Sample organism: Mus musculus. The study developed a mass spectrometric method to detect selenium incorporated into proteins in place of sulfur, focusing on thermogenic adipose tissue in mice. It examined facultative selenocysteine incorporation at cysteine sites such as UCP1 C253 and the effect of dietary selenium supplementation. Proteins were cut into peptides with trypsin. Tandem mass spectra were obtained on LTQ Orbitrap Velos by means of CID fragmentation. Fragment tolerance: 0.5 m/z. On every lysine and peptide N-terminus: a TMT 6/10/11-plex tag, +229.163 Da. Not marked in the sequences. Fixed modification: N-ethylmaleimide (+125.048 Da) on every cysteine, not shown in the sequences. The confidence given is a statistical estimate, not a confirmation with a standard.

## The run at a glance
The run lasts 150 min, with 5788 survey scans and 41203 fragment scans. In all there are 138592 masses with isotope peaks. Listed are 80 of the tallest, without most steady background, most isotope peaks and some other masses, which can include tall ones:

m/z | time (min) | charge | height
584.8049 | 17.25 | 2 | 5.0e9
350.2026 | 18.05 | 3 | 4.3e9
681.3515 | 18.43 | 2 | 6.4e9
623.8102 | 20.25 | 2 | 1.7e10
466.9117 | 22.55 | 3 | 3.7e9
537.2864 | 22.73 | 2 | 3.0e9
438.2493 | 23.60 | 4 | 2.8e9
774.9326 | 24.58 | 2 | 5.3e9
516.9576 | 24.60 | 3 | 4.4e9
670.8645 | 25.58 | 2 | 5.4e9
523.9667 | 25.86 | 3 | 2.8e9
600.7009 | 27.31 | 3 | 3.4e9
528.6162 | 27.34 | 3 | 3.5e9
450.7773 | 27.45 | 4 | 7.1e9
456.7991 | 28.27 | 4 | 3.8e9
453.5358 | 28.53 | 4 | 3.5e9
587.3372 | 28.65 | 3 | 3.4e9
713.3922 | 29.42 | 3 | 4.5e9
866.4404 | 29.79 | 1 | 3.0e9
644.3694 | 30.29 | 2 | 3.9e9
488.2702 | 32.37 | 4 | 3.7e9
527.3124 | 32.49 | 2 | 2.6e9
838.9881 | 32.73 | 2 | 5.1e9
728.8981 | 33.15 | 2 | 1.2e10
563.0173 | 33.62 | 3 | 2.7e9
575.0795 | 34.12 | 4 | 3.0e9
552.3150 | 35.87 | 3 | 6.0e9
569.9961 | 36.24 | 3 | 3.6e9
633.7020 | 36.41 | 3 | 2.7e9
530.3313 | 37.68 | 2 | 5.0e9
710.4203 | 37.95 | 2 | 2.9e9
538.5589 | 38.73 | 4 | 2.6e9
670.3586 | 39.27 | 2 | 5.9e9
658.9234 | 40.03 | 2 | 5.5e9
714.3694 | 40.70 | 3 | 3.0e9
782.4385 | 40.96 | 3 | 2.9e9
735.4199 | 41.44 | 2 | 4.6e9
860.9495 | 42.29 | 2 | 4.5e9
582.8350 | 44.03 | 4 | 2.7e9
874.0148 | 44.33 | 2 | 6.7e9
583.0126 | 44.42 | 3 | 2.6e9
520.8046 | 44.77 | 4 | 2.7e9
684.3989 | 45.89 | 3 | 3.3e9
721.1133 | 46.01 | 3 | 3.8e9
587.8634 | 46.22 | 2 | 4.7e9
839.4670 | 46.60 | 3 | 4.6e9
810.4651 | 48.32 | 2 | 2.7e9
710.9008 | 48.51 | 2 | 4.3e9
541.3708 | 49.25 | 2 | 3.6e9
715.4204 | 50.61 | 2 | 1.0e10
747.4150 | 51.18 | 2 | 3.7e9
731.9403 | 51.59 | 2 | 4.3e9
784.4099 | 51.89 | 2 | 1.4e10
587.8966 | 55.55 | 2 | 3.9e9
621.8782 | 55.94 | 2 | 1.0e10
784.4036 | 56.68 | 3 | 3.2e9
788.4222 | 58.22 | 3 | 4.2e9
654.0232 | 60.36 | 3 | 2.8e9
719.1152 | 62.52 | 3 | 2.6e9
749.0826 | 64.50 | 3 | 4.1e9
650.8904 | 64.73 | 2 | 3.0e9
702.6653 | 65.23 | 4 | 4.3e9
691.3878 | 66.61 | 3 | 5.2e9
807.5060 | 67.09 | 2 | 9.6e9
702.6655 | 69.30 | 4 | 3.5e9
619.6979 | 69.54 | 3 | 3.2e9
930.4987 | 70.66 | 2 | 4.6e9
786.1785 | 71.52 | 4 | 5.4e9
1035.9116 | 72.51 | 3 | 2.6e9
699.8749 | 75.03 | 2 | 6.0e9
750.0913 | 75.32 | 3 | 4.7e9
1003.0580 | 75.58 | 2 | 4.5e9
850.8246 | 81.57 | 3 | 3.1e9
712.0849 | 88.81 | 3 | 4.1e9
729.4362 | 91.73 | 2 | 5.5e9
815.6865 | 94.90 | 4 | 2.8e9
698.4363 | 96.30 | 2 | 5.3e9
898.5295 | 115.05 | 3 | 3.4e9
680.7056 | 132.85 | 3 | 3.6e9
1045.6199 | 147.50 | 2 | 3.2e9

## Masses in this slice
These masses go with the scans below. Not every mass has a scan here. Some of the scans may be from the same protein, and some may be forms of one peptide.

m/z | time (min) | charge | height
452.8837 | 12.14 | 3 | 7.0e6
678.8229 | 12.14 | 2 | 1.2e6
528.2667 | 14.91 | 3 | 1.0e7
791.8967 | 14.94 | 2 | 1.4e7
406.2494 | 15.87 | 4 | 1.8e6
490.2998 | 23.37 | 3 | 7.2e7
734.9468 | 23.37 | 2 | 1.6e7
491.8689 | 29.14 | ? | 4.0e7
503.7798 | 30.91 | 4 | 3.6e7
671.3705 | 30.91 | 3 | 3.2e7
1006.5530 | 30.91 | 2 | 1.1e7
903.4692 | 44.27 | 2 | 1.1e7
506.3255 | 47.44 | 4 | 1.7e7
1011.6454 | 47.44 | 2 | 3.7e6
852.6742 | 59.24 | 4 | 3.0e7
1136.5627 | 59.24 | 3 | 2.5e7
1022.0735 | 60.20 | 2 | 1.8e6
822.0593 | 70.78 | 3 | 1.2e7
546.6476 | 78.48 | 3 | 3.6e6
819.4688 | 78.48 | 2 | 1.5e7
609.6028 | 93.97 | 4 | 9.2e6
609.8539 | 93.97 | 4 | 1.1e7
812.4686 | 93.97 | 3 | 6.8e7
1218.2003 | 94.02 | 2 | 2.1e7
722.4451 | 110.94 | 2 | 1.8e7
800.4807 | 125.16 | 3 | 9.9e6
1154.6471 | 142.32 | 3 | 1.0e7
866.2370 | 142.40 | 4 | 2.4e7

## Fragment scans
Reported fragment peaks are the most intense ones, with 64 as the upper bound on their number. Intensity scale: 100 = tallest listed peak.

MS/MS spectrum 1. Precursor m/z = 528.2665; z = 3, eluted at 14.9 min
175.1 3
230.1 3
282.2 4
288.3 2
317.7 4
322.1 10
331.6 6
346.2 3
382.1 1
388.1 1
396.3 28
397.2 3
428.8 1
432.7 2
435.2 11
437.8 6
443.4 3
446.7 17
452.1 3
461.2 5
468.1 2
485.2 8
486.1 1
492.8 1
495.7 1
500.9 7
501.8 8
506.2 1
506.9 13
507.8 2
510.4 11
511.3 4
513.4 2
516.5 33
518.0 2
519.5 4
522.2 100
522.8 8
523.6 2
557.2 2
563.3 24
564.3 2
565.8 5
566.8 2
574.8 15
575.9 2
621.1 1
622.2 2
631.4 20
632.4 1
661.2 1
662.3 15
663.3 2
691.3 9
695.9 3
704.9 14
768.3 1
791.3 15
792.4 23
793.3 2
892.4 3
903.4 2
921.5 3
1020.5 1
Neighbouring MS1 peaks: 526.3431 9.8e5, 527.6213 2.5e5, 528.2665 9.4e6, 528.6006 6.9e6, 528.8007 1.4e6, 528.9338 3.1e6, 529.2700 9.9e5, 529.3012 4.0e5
Candidate sequences:
#1 ADM(+15.99)VETQQLM(+15.99)R, firm
Source protein: EH domain-containing protein 2 (Ehd2, Q8BH64)
Identified fragments:
175.1 3 y1
230.1 3 ?
282.2 4 ?
288.3 2 ?
317.7 4 ?
322.1 10 y2
331.6 6 ?
346.2 3 y5 2+
382.1 1 ?
388.1 1 ?
396.3 28 b5 2+
397.2 3 ?
428.8 1 ?
432.7 2 ?
435.2 11 y3
437.8 6 b6-H2O 2+
443.4 3 ?
446.7 17 b6 2+
452.1 3 ?
461.2 5 y7 2+
468.1 2 ?
485.2 8 ?
486.1 1 ?
492.8 1 ?
495.7 1 ?
500.9 7 ?
501.8 8 ?
506.2 1 ?
506.9 13 ?
507.8 2 ?
510.4 11 y8 2+ or b7 2+
511.3 4 ?
513.4 2 ?
516.5 33 ?
518.0 2 ?
519.5 4 ?
522.2 100 precursor-H2O 3+
522.8 8 ?
523.6 2 ?
557.2 2 ?
563.3 24 y4
564.3 2 y4 M+1
565.8 5 b8-H2O 2+
566.8 2 ?
574.8 15 b8 2+
575.9 2 ?
621.1 1 ?
622.2 2 ?
631.4 20 b9 2+
632.4 1 ?
661.2 1 ?
662.3 15 b4
663.3 2 b4 M+1
691.3 9 y5
695.9 3 b10-H2O 2+
704.9 14 b10 2+
768.3 1 ?
791.3 15 b5
792.4 23 y6
793.3 2 y6 M+1
892.4 3 b6
903.4 2 ?
921.5 3 y7
1020.5 1 ?

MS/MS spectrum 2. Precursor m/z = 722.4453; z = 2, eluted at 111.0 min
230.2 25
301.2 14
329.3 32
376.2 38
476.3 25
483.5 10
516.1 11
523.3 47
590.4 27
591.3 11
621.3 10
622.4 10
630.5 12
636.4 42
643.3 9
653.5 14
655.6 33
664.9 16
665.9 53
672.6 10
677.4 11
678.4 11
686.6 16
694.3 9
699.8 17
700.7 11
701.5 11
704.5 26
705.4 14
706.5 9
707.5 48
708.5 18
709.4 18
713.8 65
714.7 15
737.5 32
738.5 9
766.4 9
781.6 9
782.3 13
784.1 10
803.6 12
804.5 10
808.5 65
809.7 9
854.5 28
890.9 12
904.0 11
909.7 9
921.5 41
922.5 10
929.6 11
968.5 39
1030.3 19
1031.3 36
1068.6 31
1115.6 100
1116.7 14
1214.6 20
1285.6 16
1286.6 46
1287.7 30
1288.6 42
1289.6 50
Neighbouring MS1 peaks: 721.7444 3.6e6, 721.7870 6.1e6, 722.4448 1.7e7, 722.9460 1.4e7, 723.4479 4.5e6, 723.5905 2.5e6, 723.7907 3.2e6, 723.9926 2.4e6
Candidate sequences:
#1 VFNFALFK, firm
Source protein: Monocarboxylate transporter 10 (Slc16a10, Q3U9N9)
Identified fragments:
230.2 25 ?
301.2 14 a1
329.3 32 b1
376.2 38 y1
476.3 25 b2
483.5 10 ?
516.1 11 ?
523.3 47 y2
590.4 27 b3
591.3 11 b3 M+1
621.3 10 ?
622.4 10 ?
630.5 12 ?
636.4 42 y3
643.3 9 ?
653.5 14 ?
655.6 33 ?
664.9 16 ?
665.9 53 ?
672.6 10 ?
677.4 11 ?
678.4 11 ?
686.6 16 ?
694.3 9 ?
699.8 17 ?
700.7 11 ?
701.5 11 ?
704.5 26 ?
705.4 14 ?
706.5 9 ?
707.5 48 y4
708.5 18 y4 M+1
709.4 18 a4
713.8 65 precursor-H2O 2+
714.7 15 ?
737.5 32 b4
738.5 9 b4 M+1
766.4 9 ?
781.6 9 ?
782.3 13 ?
784.1 10 ?
803.6 12 ?
804.5 10 ?
808.5 65 b5
809.7 9 b5 M+1
854.5 28 y5
890.9 12 ?
904.0 11 ?
909.7 9 ?
921.5 41 b6
922.5 10 b6 M+1
929.6 11 ?
968.5 39 y6
1030.3 19 ?
1031.3 36 ?
1068.6 31 b7
1115.6 100 y7
1116.7 14 y7 M+1
1214.6 20 ?
1285.6 16 ?
1286.6 46 ?
1287.7 30 ?
1288.6 42 ?
1289.6 50 ?

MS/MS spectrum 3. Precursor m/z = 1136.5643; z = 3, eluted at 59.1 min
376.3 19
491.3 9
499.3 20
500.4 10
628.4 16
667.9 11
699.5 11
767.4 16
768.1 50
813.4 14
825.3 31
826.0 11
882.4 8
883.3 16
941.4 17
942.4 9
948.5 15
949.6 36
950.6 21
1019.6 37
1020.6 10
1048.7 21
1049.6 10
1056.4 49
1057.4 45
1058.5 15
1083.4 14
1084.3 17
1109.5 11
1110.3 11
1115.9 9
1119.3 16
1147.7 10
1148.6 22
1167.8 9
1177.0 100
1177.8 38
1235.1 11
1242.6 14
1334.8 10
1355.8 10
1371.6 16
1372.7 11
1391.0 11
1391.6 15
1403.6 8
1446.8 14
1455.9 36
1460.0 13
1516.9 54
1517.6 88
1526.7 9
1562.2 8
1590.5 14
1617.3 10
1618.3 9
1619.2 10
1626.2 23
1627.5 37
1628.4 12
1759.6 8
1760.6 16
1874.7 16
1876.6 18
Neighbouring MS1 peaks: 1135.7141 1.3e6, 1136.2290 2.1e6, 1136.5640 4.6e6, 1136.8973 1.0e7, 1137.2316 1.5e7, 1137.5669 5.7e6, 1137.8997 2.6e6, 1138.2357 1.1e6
Candidate sequences:
#1 GPDEAIEDGEEGSEDDAEWVVTKDK, firm
Source protein: EH domain-containing protein 2 (Ehd2, Q8BH64)
Identified fragments:
376.3 19 y1
491.3 9 y2
499.3 20 b3
500.4 10 ?
628.4 16 b4
667.9 11 ?
699.5 11 b5
767.4 16 y9 2+
768.1 50 ?
813.4 14 ?
825.3 31 y10 2+
826.0 11 ?
882.4 8 y11 2+
883.3 16 ?
941.4 17 b7
942.4 9 b7 M+1
948.5 15 ?
949.6 36 y4
950.6 21 y4 M+1
1019.6 37 ?
1020.6 10 ?
1048.7 21 y5
1049.6 10 y5 M+1
1056.4 49 b8
1057.4 45 ?
1058.5 15 ?
1083.4 14 y15 2+
1084.3 17 ?
1109.5 11 ?
1110.3 11 ?
1115.9 9 ?
1119.3 16 ?
1147.7 10 y6
1148.6 22 ?
1167.8 9 y17-H2O 2+
1177.0 100 y17 2+
1177.8 38 ?
1235.1 11 ?
1242.6 14 b10
1334.8 10 ?
1355.8 10 ?
1371.6 16 b11
1372.7 11 b11 M+1
1391.0 11 y21 2+
1391.6 15 ?
1403.6 8 ?
1446.8 14 ?
1455.9 36 ?
1460.0 13 ?
1516.9 54 b24 2+
1517.6 88 ?
1526.7 9 ?
1562.2 8 ?
1590.5 14 ?
1617.3 10 ?
1618.3 9 ?
1619.2 10 ?
1626.2 23 ?
1627.5 37 ?
1628.4 12 ?
1759.6 8 b15
1760.6 16 ?
1874.7 16 b16
1876.6 18 ?

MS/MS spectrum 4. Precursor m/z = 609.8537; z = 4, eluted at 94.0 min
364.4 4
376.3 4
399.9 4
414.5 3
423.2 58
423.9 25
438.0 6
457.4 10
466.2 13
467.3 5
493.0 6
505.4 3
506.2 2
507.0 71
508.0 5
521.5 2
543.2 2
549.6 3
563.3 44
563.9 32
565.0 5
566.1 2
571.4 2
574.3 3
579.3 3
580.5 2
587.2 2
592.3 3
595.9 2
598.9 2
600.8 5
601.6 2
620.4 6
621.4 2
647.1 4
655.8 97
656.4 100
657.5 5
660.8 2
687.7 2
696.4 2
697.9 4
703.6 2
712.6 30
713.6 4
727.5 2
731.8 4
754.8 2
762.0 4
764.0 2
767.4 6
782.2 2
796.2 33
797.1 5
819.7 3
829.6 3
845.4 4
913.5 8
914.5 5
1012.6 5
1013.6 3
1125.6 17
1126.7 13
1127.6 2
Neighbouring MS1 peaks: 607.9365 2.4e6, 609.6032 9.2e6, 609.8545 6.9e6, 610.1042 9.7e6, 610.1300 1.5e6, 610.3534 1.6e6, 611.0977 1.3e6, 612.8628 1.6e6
Candidate sequences:
#1 TVLIAADVLPDGPVPQDEK via the M+1 peak, firm
Source protein: Coiled-coil domain-containing protein 134 (Ccdc134, Q8C7V8)
Identified fragments:
364.4 4 ?
376.3 4 y1
399.9 4 ?
414.5 3 ?
423.2 58 y5 2+
423.9 25 ?
438.0 6 ?
457.4 10 b7 2+
466.2 13 ?
467.3 5 ?
493.0 6 ?
505.4 3 y2
506.2 2 ?
507.0 71 b8 2+
508.0 5 ?
521.5 2 ?
543.2 2 ?
549.6 3 ?
563.3 44 b9 2+
563.9 32 ?
565.0 5 ?
566.1 2 ?
571.4 2 ?
574.3 3 ?
579.3 3 ?
580.5 2 ?
587.2 2 ?
592.3 3 ?
595.9 2 ?
598.9 2 ?
600.8 5 ?
601.6 2 ?
620.4 6 y3
621.4 2 y3 M+1
647.1 4 ?
655.8 97 y10 2+
656.4 100 b4
657.5 5 b4 M+1
660.8 2 ?
687.7 2 ?
696.4 2 ?
697.9 4 b12 2+
703.6 2 ?
712.6 30 y11 2+
713.6 4 ?
727.5 2 b5
731.8 4 ?
754.8 2 ?
762.0 4 y12 2+
764.0 2 ?
767.4 6 ?
782.2 2 ?
796.2 33 b14 2+
797.1 5 ?
819.7 3 ?
829.6 3 ?
845.4 4 y5
913.5 8 b7
914.5 5 b7 M+1
1012.6 5 b8
1013.6 3 b8 M+1
1125.6 17 b9
1126.7 13 b9 M+1
1127.6 2 ?

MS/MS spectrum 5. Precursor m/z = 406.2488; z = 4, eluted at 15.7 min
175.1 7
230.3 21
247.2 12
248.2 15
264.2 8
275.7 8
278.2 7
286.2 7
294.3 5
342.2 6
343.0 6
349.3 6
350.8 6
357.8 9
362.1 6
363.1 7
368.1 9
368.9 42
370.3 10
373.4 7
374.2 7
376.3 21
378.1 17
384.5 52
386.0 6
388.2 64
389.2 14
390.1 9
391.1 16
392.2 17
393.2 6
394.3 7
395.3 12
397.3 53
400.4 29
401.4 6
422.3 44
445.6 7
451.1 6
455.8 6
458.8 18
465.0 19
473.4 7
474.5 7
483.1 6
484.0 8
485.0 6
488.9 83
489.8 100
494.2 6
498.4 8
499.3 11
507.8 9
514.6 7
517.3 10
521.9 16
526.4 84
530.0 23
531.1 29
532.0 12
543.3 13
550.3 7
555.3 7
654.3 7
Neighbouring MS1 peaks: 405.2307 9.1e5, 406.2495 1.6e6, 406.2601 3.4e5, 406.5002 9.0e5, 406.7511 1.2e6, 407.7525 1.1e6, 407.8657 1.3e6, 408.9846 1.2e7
Candidate sequences: no confident match

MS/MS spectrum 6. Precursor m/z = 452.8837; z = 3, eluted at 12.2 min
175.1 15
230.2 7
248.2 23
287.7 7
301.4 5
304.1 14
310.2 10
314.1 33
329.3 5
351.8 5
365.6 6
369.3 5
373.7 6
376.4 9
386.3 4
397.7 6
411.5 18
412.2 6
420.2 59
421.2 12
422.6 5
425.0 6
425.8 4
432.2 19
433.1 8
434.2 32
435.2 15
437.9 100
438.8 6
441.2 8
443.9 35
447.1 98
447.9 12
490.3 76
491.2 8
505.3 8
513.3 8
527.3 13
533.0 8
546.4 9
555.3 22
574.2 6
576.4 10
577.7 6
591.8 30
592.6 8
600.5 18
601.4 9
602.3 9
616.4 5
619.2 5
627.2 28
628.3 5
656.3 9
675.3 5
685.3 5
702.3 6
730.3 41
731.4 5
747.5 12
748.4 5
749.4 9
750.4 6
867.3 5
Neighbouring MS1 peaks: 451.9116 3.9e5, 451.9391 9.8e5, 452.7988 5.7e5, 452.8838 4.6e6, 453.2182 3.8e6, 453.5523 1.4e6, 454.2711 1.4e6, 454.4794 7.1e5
Candidate sequences:
#1 CSGQHWER, firm
Source protein: Stromal cell-derived factor 2-like protein 1 (Sdf2l1, Q9ESP1)
Identified fragments:
175.1 15 y1
230.2 7 ?
248.2 23 ?
287.7 7 ?
301.4 5 ?
304.1 14 y2
310.2 10 ?
314.1 33 y4 2+
329.3 5 ?
351.8 5 ?
365.6 6 b4 2+
369.3 5 ?
373.7 6 ?
376.4 9 ?
386.3 4 ?
397.7 6 ?
411.5 18 ?
412.2 6 ?
420.2 59 ?
421.2 12 ?
422.6 5 ?
425.0 6 ?
425.8 4 ?
432.2 19 ?
433.1 8 ?
434.2 32 b5 2+
435.2 15 ?
437.9 100 ?
438.8 6 ?
441.2 8 y7-H2O 2+
443.9 35 ?
447.1 98 precursor-H2O 3+
447.9 12 ?
490.3 76 y3
491.2 8 y3 M+1
505.3 8 ?
513.3 8 ?
527.3 13 b6 2+ or b2-H2O
533.0 8 ?
546.4 9 ?
555.3 22 ?
574.2 6 a3
576.4 10 ?
577.7 6 ?
591.8 30 b7 2+
592.6 8 ?
600.5 18 ?
601.4 9 ?
602.3 9 ?
616.4 5 ?
619.2 5 ?
627.2 28 y4
628.3 5 y4 M+1
656.3 9 ?
675.3 5 ?
685.3 5 ?
702.3 6 ?
730.3 41 b4
731.4 5 b4 M+1
747.5 12 ?
748.4 5 ?
749.4 9 ?
750.4 6 ?
867.3 5 b5

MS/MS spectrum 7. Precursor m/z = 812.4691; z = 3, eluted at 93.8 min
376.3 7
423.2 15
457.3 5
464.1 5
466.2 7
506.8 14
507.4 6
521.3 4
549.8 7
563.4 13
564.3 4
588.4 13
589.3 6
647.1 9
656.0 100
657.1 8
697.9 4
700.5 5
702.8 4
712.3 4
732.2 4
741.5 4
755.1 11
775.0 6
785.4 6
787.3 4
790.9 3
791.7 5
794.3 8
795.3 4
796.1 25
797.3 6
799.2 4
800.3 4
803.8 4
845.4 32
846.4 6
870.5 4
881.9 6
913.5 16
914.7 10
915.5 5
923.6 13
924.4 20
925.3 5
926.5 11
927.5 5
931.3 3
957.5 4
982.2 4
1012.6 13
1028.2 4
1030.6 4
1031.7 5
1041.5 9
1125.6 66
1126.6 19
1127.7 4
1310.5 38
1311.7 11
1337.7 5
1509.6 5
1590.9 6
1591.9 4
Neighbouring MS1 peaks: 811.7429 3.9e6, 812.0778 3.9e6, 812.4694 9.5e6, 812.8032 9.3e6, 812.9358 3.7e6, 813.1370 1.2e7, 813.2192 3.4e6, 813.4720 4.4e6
Candidate sequences:
#1 TVLIAADVLPDGPVPQDEK, good
Source protein: Coiled-coil domain-containing protein 134 (Ccdc134, Q8C7V8)
Identified fragments:
376.3 7 y1
423.2 15 y5 2+
457.3 5 ?
464.1 5 ?
466.2 7 ?
506.8 14 b8 2+
507.4 6 ?
521.3 4 y7 2+
549.8 7 y8 2+
563.4 13 b9 2+
564.3 4 ?
588.4 13 ?
589.3 6 ?
647.1 9 y10-H2O 2+ or y10-NH3 2+
656.0 100 y10 2+
657.1 8 ?
697.9 4 b12 2+
700.5 5 ?
702.8 4 ?
712.3 4 y11 2+
732.2 4 ?
741.5 4 ?
755.1 11 ?
775.0 6 ?
785.4 6 ?
787.3 4 ?
790.9 3 ?
791.7 5 ?
794.3 8 ?
795.3 4 ?
796.1 25 b14 2+
797.3 6 ?
799.2 4 ?
800.3 4 ?
803.8 4 ?
845.4 32 y5
846.4 6 y5 M+1
870.5 4 ?
881.9 6 ?
913.5 16 b7
914.7 10 b7 M+1
915.5 5 ?
923.6 13 ?
924.4 20 ?
925.3 5 ?
926.5 11 y6-H2O
927.5 5 ?
931.3 3 ?
957.5 4 ?
982.2 4 ?
1012.6 13 b8
1028.2 4 ?
1030.6 4 b18 2+
1031.7 5 ?
1041.5 9 y7
1125.6 66 b9
1126.6 19 b9 M+1
1127.7 4 ?
1310.5 38 y10
1311.7 11 y10 M+1
1337.7 5 b11
1509.6 5 ?
1590.9 6 b14
1591.9 4 b14 M+1

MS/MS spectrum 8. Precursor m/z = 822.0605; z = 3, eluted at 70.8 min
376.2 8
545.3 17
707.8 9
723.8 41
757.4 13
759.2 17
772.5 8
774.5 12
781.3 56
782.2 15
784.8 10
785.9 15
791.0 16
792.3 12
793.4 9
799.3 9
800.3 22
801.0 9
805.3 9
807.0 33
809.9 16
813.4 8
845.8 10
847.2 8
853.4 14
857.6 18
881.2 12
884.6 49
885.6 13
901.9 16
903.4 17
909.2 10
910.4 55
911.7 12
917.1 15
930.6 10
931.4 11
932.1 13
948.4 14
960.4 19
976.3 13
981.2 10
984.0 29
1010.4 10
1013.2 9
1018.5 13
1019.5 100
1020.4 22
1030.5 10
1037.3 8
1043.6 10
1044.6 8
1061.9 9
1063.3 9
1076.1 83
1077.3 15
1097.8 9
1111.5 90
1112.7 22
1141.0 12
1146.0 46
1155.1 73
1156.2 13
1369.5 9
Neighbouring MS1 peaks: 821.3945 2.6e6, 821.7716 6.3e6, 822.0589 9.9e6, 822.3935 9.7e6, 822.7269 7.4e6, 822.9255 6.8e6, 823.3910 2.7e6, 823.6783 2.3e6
Candidate sequences:
#1 LSDVDRDGMLDDEEFALASH, firm
Source protein: EH domain-containing protein 2 (Ehd2, Q8BH64)
Identified fragments:
376.2 8 ?
545.3 17 b3
707.8 9 ?
723.8 41 b11 2+
757.4 13 ?
759.2 17 b5
772.5 8 b12-H2O 2+
774.5 12 y7
781.3 56 b12 2+
782.2 15 ?
784.8 10 ?
785.9 15 ?
791.0 16 ?
792.3 12 ?
793.4 9 ?
799.3 9 ?
800.3 22 ?
801.0 9 ?
805.3 9 ?
807.0 33 ?
809.9 16 ?
813.4 8 ?
845.8 10 b13 2+
847.2 8 ?
853.4 14 y15 2+
857.6 18 ?
881.2 12 ?
884.6 49 ?
885.6 13 ?
901.9 16 ?
903.4 17 y8
909.2 10 ?
910.4 55 b14 2+
911.7 12 ?
917.1 15 ?
930.6 10 ?
931.4 11 ?
932.1 13 ?
948.4 14 ?
960.4 19 y17 2+
976.3 13 ?
981.2 10 ?
984.0 29 b15 2+
1010.4 10 ?
1013.2 9 ?
1018.5 13 y9
1019.5 100 b16 2+
1020.4 22 ?
1030.5 10 b7
1037.3 8 ?
1043.6 10 ?
1044.6 8 ?
1061.9 9 y19 2+
1063.3 9 ?
1076.1 83 b17 2+
1077.3 15 ?
1097.8 9 ?
1111.5 90 b18 2+
1112.7 22 ?
1141.0 12 ?
1146.0 46 b19-H2O 2+
1155.1 73 b19 2+
1156.2 13 ?
1369.5 9 ?

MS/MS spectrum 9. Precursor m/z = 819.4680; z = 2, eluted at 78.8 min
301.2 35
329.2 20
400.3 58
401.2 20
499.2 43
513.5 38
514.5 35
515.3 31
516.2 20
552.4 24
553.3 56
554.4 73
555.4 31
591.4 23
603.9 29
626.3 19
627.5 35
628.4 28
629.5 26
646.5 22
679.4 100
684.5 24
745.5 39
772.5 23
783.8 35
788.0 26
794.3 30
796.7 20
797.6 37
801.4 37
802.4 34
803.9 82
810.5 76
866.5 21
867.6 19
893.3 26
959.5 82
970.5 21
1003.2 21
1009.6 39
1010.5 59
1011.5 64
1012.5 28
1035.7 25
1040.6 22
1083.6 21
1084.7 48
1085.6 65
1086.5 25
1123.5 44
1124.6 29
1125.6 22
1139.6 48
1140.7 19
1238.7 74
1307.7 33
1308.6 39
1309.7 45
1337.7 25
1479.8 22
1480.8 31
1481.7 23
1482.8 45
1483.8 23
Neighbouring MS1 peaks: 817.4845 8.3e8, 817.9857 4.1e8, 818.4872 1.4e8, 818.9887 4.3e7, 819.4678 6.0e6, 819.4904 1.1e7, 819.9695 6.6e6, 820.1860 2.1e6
Candidate sequences:
#1 AVVFVVDSAAFQR, firm
Source protein: Signal recognition particle receptor subunit beta (Srprb, P47758)
Identified fragments:
301.2 35 b1
329.2 20 ?
400.3 58 b2
401.2 20 b2 M+1
499.2 43 b3
513.5 38 ?
514.5 35 ?
515.3 31 ?
516.2 20 ?
552.4 24 ?
553.3 56 ?
554.4 73 ?
555.4 31 ?
591.4 23 ?
603.9 29 ?
626.3 19 ?
627.5 35 ?
628.4 28 ?
629.5 26 ?
646.5 22 b4
679.4 100 y6
684.5 24 ?
745.5 39 b5
772.5 23 ?
783.8 35 ?
788.0 26 ?
794.3 30 y7
796.7 20 ?
797.6 37 ?
801.4 37 ?
802.4 34 ?
803.9 82 ?
810.5 76 precursor-H2O 2+
866.5 21 ?
867.6 19 ?
893.3 26 ?
959.5 82 b7
970.5 21 ?
1003.2 21 ?
1009.6 39 ?
1010.5 59 ?
1011.5 64 ?
1012.5 28 ?
1035.7 25 ?
1040.6 22 ?
1083.6 21 ?
1084.7 48 ?
1085.6 65 ?
1086.5 25 ?
1123.5 44 ?
1124.6 29 ?
1125.6 22 ?
1139.6 48 y10
1140.7 19 y10 M+1
1238.7 74 y11
1307.7 33 ?
1308.6 39 ?
1309.7 45 ?
1337.7 25 y12
1479.8 22 ?
1480.8 31 ?
1481.7 23 ?
1482.8 45 ?
1483.8 23 ?

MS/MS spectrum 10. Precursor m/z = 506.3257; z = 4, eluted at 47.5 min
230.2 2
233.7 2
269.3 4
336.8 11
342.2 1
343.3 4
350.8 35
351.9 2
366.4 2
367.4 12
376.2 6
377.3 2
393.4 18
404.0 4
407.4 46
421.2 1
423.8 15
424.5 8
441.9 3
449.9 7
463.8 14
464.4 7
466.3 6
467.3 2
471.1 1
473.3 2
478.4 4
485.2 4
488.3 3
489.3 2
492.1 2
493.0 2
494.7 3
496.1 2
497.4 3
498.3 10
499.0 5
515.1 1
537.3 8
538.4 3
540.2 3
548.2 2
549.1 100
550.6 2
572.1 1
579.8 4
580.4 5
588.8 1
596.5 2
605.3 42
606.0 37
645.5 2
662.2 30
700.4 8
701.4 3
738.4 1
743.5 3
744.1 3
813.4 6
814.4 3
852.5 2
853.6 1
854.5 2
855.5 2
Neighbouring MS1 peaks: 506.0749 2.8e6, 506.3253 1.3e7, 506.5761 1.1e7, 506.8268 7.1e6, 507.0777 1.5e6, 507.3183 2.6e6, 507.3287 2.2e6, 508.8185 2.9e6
Candidate sequences:
#1 VHAYIISYLKK, firm
Source protein: EH domain-containing protein 2 (Ehd2, Q8BH64) (or a close relative)
Identified fragments:
230.2 2 ?
233.7 2 ?
269.3 4 b3 2+
336.8 11 ?
342.2 1 ?
343.3 4 ?
350.8 35 b4 2+
351.9 2 ?
366.4 2 ?
367.4 12 y2 2+
376.2 6 y1
377.3 2 y1 M+1
393.4 18 ?
404.0 4 ?
407.4 46 b5 2+
421.2 1 ?
423.8 15 y3 2+
424.5 8 ?
441.9 3 ?
449.9 7 ?
463.8 14 b6 2+
464.4 7 ?
466.3 6 b2
467.3 2 b2 M+1
471.1 1 ?
473.3 2 ?
478.4 4 ?
485.2 4 ?
488.3 3 ?
489.3 2 ?
492.1 2 ?
493.0 2 ?
494.7 3 ?
496.1 2 ?
497.4 3 ?
498.3 10 b7-H2O 2+
499.0 5 ?
515.1 1 ?
537.3 8 b3
538.4 3 b3 M+1
540.2 3 ?
548.2 2 ?
549.1 100 y5 2+
550.6 2 ?
572.1 1 ?
579.8 4 ?
580.4 5 ?
588.8 1 ?
596.5 2 ?
605.3 42 y6 2+
606.0 37 ?
645.5 2 b9 2+
662.2 30 y7 2+
700.4 8 b4
701.4 3 b4 M+1
738.4 1 ?
743.5 3 y8 2+
744.1 3 ?
813.4 6 b5
814.4 3 b5 M+1
852.5 2 ?
853.6 1 ?
854.5 2 ?
855.5 2 ?

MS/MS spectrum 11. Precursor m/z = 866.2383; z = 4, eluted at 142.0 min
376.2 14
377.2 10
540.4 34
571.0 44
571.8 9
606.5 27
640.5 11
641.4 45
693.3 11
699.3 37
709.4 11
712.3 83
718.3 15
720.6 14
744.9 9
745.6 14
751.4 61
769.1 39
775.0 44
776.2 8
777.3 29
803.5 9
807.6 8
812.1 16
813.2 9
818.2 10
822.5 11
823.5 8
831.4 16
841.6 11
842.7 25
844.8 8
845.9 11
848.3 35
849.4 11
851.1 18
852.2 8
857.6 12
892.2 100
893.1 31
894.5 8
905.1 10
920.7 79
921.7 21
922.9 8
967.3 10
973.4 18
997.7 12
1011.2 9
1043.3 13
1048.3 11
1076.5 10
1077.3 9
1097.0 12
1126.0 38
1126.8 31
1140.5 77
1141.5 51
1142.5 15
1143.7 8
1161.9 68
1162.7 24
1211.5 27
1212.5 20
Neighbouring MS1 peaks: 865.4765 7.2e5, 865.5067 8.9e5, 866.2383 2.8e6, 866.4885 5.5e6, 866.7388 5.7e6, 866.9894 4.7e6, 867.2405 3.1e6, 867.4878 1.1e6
Candidate sequences:
#1 LPFKPTTPVIMVGPGTGVAPFM(+15.99)GFIQER, good
Source protein: NADPH--cytochrome P450 reductase (Por, P37040)
Identified fragments:
376.2 14 ?
377.2 10 ?
540.4 34 ?
571.0 44 y9 2+
571.8 9 ?
606.5 27 y10 2+
640.5 11 ?
641.4 45 ?
693.3 11 ?
699.3 37 ?
709.4 11 ?
712.3 83 ?
718.3 15 ?
720.6 14 b9 2+
744.9 9 ?
745.6 14 ?
751.4 61 ?
769.1 39 ?
775.0 44 ?
776.2 8 ?
777.3 29 b10 2+
803.5 9 ?
807.6 8 ?
812.1 16 y15 2+
813.2 9 ?
818.2 10 ?
822.5 11 ?
823.5 8 ?
831.4 16 ?
841.6 11 ?
842.7 25 b11 2+
844.8 8 ?
845.9 11 ?
848.3 35 ?
849.4 11 ?
851.1 18 ?
852.2 8 ?
857.6 12 ?
892.2 100 b12 2+
893.1 31 ?
894.5 8 ?
905.1 10 ?
920.7 79 b13 2+
921.7 21 ?
922.9 8 ?
967.3 10 ?
973.4 18 ?
997.7 12 b15 2+
1011.2 9 ?
1043.3 13 ?
1048.3 11 b16 2+
1076.5 10 ?
1077.3 9 ?
1097.0 12 ?
1126.0 38 b18 2+
1126.8 31 ?
1140.5 77 y9
1141.5 51 y9 M+1
1142.5 15 ?
1143.7 8 ?
1161.9 68 b19 2+
1162.7 24 ?
1211.5 27 y10
1212.5 20 y10 M+1

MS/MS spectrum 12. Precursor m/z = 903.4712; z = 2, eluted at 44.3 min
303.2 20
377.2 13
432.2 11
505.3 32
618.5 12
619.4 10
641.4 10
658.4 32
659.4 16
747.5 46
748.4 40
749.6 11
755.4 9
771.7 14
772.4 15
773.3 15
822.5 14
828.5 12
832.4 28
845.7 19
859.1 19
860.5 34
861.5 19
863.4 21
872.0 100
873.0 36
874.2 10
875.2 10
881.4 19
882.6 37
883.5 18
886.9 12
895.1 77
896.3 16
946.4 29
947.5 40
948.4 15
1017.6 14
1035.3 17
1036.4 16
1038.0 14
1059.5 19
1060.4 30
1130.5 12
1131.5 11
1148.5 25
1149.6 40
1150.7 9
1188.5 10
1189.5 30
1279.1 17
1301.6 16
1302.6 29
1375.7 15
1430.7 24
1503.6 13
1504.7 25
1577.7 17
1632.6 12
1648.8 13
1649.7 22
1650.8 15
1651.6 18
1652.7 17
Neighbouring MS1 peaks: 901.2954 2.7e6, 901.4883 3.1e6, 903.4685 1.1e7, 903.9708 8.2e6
Candidate sequences:
#1 FQLEISSNPEEQR, firm
Source protein: Bridge-like lipid transfer protein family member 2 (Bltp2, Q5SYL3)
Identified fragments:
303.2 20 y2
377.2 13 b1
432.2 11 y3
505.3 32 b2
618.5 12 b3
619.4 10 ?
641.4 10 ?
658.4 32 y5
659.4 16 y5 M+1
747.5 46 b4
748.4 40 ?
749.6 11 ?
755.4 9 ?
771.7 14 ?
772.4 15 y6
773.3 15 ?
822.5 14 ?
828.5 12 ?
832.4 28 a5
845.7 19 ?
859.1 19 ?
860.5 34 b5
861.5 19 b5 M+1
863.4 21 ?
872.0 100 ?
873.0 36 ?
874.2 10 ?
875.2 10 ?
881.4 19 ?
882.6 37 ?
883.5 18 ?
886.9 12 ?
895.1 77 ?
896.3 16 ?
946.4 29 y8
947.5 40 b6
948.4 15 b6 M+1
1017.6 14 b7-NH3
1035.3 17 ?
1036.4 16 ?
1038.0 14 ?
1059.5 19 y9
1060.4 30 ?
1130.5 12 b8-H2O
1131.5 11 ?
1148.5 25 b8
1149.6 40 ?
1150.7 9 ?
1188.5 10 y10
1189.5 30 ?
1279.1 17 ?
1301.6 16 y11
1302.6 29 ?
1375.7 15 ?
1430.7 24 ?
1503.6 13 b11
1504.7 25 ?
1577.7 17 ?
1632.6 12 ?
1648.8 13 ?
1649.7 22 ?
1650.8 15 ?
1651.6 18 ?
1652.7 17 ?

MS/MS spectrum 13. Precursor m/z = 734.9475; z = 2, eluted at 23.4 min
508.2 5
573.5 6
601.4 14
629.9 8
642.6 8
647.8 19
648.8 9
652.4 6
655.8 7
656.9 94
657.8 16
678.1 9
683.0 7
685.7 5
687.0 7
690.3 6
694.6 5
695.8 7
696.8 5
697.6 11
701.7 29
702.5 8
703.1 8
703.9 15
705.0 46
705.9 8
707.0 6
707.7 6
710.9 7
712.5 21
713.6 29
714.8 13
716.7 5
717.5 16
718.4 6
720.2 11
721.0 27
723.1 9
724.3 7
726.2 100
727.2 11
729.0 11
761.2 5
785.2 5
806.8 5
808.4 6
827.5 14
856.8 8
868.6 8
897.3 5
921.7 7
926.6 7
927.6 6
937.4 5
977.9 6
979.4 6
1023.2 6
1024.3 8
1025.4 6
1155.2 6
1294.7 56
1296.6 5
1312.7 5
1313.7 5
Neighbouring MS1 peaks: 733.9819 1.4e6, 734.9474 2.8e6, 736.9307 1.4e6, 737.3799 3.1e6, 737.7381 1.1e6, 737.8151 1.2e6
Candidate sequences:
#1 SGAGVPEVVLRR, firm
Source protein: Nicastrin (Ncstn, P57716)
Identified fragments:
508.2 5 ?
573.5 6 a5
601.4 14 b5
629.9 8 ?
642.6 8 y5
647.8 19 ?
648.8 9 ?
652.4 6 ?
655.8 7 ?
656.9 94 ?
657.8 16 ?
678.1 9 ?
683.0 7 ?
685.7 5 ?
687.0 7 ?
690.3 6 ?
694.6 5 ?
695.8 7 ?
696.8 5 ?
697.6 11 ?
701.7 29 ?
702.5 8 ?
703.1 8 ?
703.9 15 ?
705.0 46 ?
705.9 8 ?
707.0 6 ?
707.7 6 ?
710.9 7 ?
712.5 21 ?
713.6 29 ?
714.8 13 ?
716.7 5 ?
717.5 16 ?
718.4 6 ?
720.2 11 ?
721.0 27 ?
723.1 9 ?
724.3 7 ?
726.2 100 precursor-H2O 2+
727.2 11 ?
729.0 11 ?
761.2 5 ?
785.2 5 ?
806.8 5 ?
808.4 6 ?
827.5 14 b7
856.8 8 ?
868.6 8 y7
897.3 5 ?
921.7 7 ?
926.6 7 b8
927.6 6 ?
937.4 5 ?
977.9 6 ?
979.4 6 ?
1023.2 6 ?
1024.3 8 ?
1025.4 6 ?
1155.2 6 ?
1294.7 56 b11
1296.6 5 ?
1312.7 5 ?
1313.7 5 ?

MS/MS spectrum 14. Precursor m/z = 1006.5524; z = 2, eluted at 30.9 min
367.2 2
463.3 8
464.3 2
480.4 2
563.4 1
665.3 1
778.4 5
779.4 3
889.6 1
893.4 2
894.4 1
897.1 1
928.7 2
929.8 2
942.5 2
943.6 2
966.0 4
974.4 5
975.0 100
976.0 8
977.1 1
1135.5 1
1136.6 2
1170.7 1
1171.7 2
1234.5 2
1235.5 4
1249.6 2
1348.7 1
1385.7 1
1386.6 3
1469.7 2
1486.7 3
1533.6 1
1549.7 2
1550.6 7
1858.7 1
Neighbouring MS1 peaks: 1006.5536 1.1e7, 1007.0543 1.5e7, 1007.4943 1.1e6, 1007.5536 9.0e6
Candidate sequences:
#1 HLM(+15.99)HLELDISDSK, good
Source protein: NADPH--cytochrome P450 reductase (Por, P37040)
Identified fragments:
367.2 2 b1
463.3 8 y2
464.3 2 y2 M+1
480.4 2 b2
563.4 1 ?
665.3 1 y4
778.4 5 y5
779.4 3 ?
889.6 1 ?
893.4 2 ?
894.4 1 ?
897.1 1 ?
928.7 2 ?
929.8 2 ?
942.5 2 ?
943.6 2 ?
966.0 4 ?
974.4 5 ?
975.0 100 ?
976.0 8 ?
977.1 1 ?
1135.5 1 ?
1136.6 2 ?
1170.7 1 ?
1171.7 2 ?
1234.5 2 b8
1235.5 4 ?
1249.6 2 ?
1348.7 1 ?
1385.7 1 ?
1386.6 3 ?
1469.7 2 ?
1486.7 3 ?
1533.6 1 ?
1549.7 2 ?
1550.6 7 ?
1858.7 1 ?

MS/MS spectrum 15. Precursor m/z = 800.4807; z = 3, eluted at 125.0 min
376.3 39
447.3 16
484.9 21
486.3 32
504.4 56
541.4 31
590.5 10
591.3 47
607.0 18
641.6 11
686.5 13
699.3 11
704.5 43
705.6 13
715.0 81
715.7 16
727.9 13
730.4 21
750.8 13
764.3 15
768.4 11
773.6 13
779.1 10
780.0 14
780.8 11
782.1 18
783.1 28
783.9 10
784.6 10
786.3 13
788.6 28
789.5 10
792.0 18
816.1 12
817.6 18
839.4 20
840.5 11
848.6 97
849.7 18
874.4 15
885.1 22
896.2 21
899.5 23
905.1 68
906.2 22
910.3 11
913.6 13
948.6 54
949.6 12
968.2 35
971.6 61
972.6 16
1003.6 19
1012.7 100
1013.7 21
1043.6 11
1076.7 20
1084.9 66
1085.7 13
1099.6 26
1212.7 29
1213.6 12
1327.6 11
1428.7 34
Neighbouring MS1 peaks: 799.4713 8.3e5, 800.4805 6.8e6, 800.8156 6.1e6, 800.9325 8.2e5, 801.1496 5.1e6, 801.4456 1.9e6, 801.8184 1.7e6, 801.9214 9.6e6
Candidate sequences:
#1 QVLESISIIDTPGILSGAK, firm
Source protein: EH domain-containing protein 2 (Ehd2, Q8BH64)
Identified fragments:
376.3 39 y1
447.3 16 y2
484.9 21 ?
486.3 32 y3-H2O or y8 2+
504.4 56 y3
541.4 31 ?
590.5 10 ?
591.3 47 y4
607.0 18 b9 2+
641.6 11 ?
686.5 13 ?
699.3 11 b4
704.5 43 y5
705.6 13 y5 M+1
715.0 81 b11 2+
715.7 16 ?
727.9 13 ?
730.4 21 ?
750.8 13 y13 2+
764.3 15 ?
768.4 11 b5-H2O
773.6 13 ?
779.1 10 ?
780.0 14 ?
780.8 11 ?
782.1 18 ?
783.1 28 b13-H2O 2+
783.9 10 ?
784.6 10 ?
786.3 13 b5
788.6 28 ?
789.5 10 ?
792.0 18 b13 2+
816.1 12 ?
817.6 18 y6
839.4 20 b14-H2O 2+
840.5 11 ?
848.6 97 b14 2+
849.7 18 ?
874.4 15 y7
885.1 22 ?
896.2 21 b15-H2O 2+
899.5 23 b6
905.1 68 b15 2+
906.2 22 ?
910.3 11 ?
913.6 13 ?
948.6 54 b16 2+
949.6 12 ?
968.2 35 b17-H2O 2+
971.6 61 y8
972.6 16 y8 M+1
1003.6 19 b18-H2O 2+
1012.7 100 b18 2+
1013.7 21 ?
1043.6 11 ?
1076.7 20 ?
1084.9 66 ?
1085.7 13 ?
1099.6 26 b8
1212.7 29 b9
1213.6 12 b9 M+1
1327.6 11 b10
1428.7 34 b11

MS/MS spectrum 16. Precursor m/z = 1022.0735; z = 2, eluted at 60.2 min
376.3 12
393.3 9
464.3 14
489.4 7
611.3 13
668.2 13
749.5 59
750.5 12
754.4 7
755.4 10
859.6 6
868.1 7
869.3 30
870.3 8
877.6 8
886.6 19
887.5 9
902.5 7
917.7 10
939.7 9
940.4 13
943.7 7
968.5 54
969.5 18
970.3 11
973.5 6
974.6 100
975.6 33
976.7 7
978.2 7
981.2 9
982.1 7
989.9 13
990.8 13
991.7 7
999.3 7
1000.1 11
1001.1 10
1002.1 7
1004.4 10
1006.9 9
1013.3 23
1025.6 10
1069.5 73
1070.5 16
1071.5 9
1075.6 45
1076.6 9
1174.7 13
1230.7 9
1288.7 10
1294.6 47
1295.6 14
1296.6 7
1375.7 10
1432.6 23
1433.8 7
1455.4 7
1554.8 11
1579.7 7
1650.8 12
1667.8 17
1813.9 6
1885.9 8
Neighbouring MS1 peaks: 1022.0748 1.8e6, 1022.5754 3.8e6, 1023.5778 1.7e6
Candidate sequences:
#1 YAFGSNVTPQPYLK, firm
Source protein: Transcriptional adapter 1 (Tada1, Q99LM9)
Identified fragments:
376.3 12 y1
393.3 9 b1
464.3 14 b2
489.4 7 y2
611.3 13 b3
668.2 13 b4
749.5 59 y4
750.5 12 y4 M+1
754.4 7 ?
755.4 10 b5
859.6 6 y5-H2O
868.1 7 ?
869.3 30 b6
870.3 8 b6 M+1
877.6 8 y5
886.6 19 ?
887.5 9 ?
902.5 7 ?
917.7 10 ?
939.7 9 ?
940.4 13 a7
943.7 7 ?
968.5 54 b7
969.5 18 b7 M+1
970.3 11 ?
973.5 6 ?
974.6 100 y6
975.6 33 y6 M+1
976.7 7 ?
978.2 7 ?
981.2 9 ?
982.1 7 ?
989.9 13 ?
990.8 13 ?
991.7 7 ?
999.3 7 ?
1000.1 11 ?
1001.1 10 ?
1002.1 7 ?
1004.4 10 ?
1006.9 9 ?
1013.3 23 precursor-H2O 2+
1025.6 10 ?
1069.5 73 b8
1070.5 16 b8 M+1
1071.5 9 ?
1075.6 45 y7
1076.6 9 y7 M+1
1174.7 13 y8
1230.7 9 ?
1288.7 10 y9
1294.6 47 b10
1295.6 14 b10 M+1
1296.6 7 ?
1375.7 10 y10
1432.6 23 y11
1433.8 7 y11 M+1
1455.4 7 ?
1554.8 11 b12
1579.7 7 y12
1650.8 12 y13
1667.8 17 b13
1813.9 6 ?
1885.9 8 ?

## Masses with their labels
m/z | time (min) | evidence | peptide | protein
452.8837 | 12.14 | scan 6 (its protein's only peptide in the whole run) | CSGQHWER | Sdf2l1 (rests on one peptide)
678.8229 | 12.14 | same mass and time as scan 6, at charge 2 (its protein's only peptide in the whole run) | CSGQHWER | Sdf2l1 (rests on one peptide)
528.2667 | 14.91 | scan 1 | ADM(+15.99)VETQQLM(+15.99)R | Ehd2
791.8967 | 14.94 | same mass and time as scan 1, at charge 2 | ADM(+15.99)VETQQLM(+15.99)R | Ehd2
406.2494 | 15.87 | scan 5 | no label | -
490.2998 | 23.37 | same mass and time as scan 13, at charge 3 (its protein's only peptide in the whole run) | SGAGVPEVVLRR | Ncstn (rests on one peptide)
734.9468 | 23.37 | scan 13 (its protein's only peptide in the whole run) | SGAGVPEVVLRR | Ncstn (rests on one peptide)
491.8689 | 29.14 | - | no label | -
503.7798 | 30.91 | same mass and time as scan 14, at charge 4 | HLM(+15.99)HLELDISDSK | Por
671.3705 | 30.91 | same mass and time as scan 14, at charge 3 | HLM(+15.99)HLELDISDSK | Por
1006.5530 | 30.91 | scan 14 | HLM(+15.99)HLELDISDSK | Por
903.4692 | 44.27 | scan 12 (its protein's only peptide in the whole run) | FQLEISSNPEEQR | Bltp2 (rests on one peptide)
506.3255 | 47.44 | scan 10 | VHAYIISYLKK | Ehd2 (or a close relative)
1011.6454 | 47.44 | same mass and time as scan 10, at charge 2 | VHAYIISYLKK | Ehd2 (or a close relative)
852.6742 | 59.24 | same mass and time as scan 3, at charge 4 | GPDEAIEDGEEGSEDDAEWVVTKDK | Ehd2
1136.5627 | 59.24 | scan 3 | GPDEAIEDGEEGSEDDAEWVVTKDK | Ehd2
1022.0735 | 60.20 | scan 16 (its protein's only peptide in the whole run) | YAFGSNVTPQPYLK | Tada1 (rests on one peptide)
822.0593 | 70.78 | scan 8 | LSDVDRDGMLDDEEFALASH | Ehd2
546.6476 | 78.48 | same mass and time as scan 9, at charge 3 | AVVFVVDSAAFQR | Srprb
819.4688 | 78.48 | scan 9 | AVVFVVDSAAFQR | Srprb
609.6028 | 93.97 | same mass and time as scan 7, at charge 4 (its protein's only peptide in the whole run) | TVLIAADVLPDGPVPQDEK | Ccdc134 (rests on one peptide)
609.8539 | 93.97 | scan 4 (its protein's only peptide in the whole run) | TVLIAADVLPDGPVPQDEK via the M+1 peak | Ccdc134 (rests on one peptide)
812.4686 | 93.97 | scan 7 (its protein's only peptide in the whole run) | TVLIAADVLPDGPVPQDEK | Ccdc134 (rests on one peptide)
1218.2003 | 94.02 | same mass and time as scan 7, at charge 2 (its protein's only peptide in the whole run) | TVLIAADVLPDGPVPQDEK | Ccdc134 (rests on one peptide)
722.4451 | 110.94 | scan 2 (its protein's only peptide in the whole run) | VFNFALFK | Slc16a10 (rests on one peptide)
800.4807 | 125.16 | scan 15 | QVLESISIIDTPGILSGAK | Ehd2
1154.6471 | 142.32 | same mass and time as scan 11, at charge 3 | LPFKPTTPVIMVGPGTGVAPFM(+15.99)GFIQER | Por
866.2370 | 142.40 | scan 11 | LPFKPTTPVIMVGPGTGVAPFM(+15.99)GFIQER | Por

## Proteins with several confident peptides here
- Scans 1, 3, 8, 10 and 15: 5 peptides of EH domain-containing protein 2 (Ehd2, Q8BH64). These scans cover residues 144-162, 221-231, 306-316, 426-450 and 492-511 of its 543 residues. 1 of the peptides could also come from a close relative.
- Scans 11 and 14: 2 peptides of NADPH--cytochrome P450 reductase (Por, P37040). These scans cover residues 299-311 and 520-547 of its 678 residues.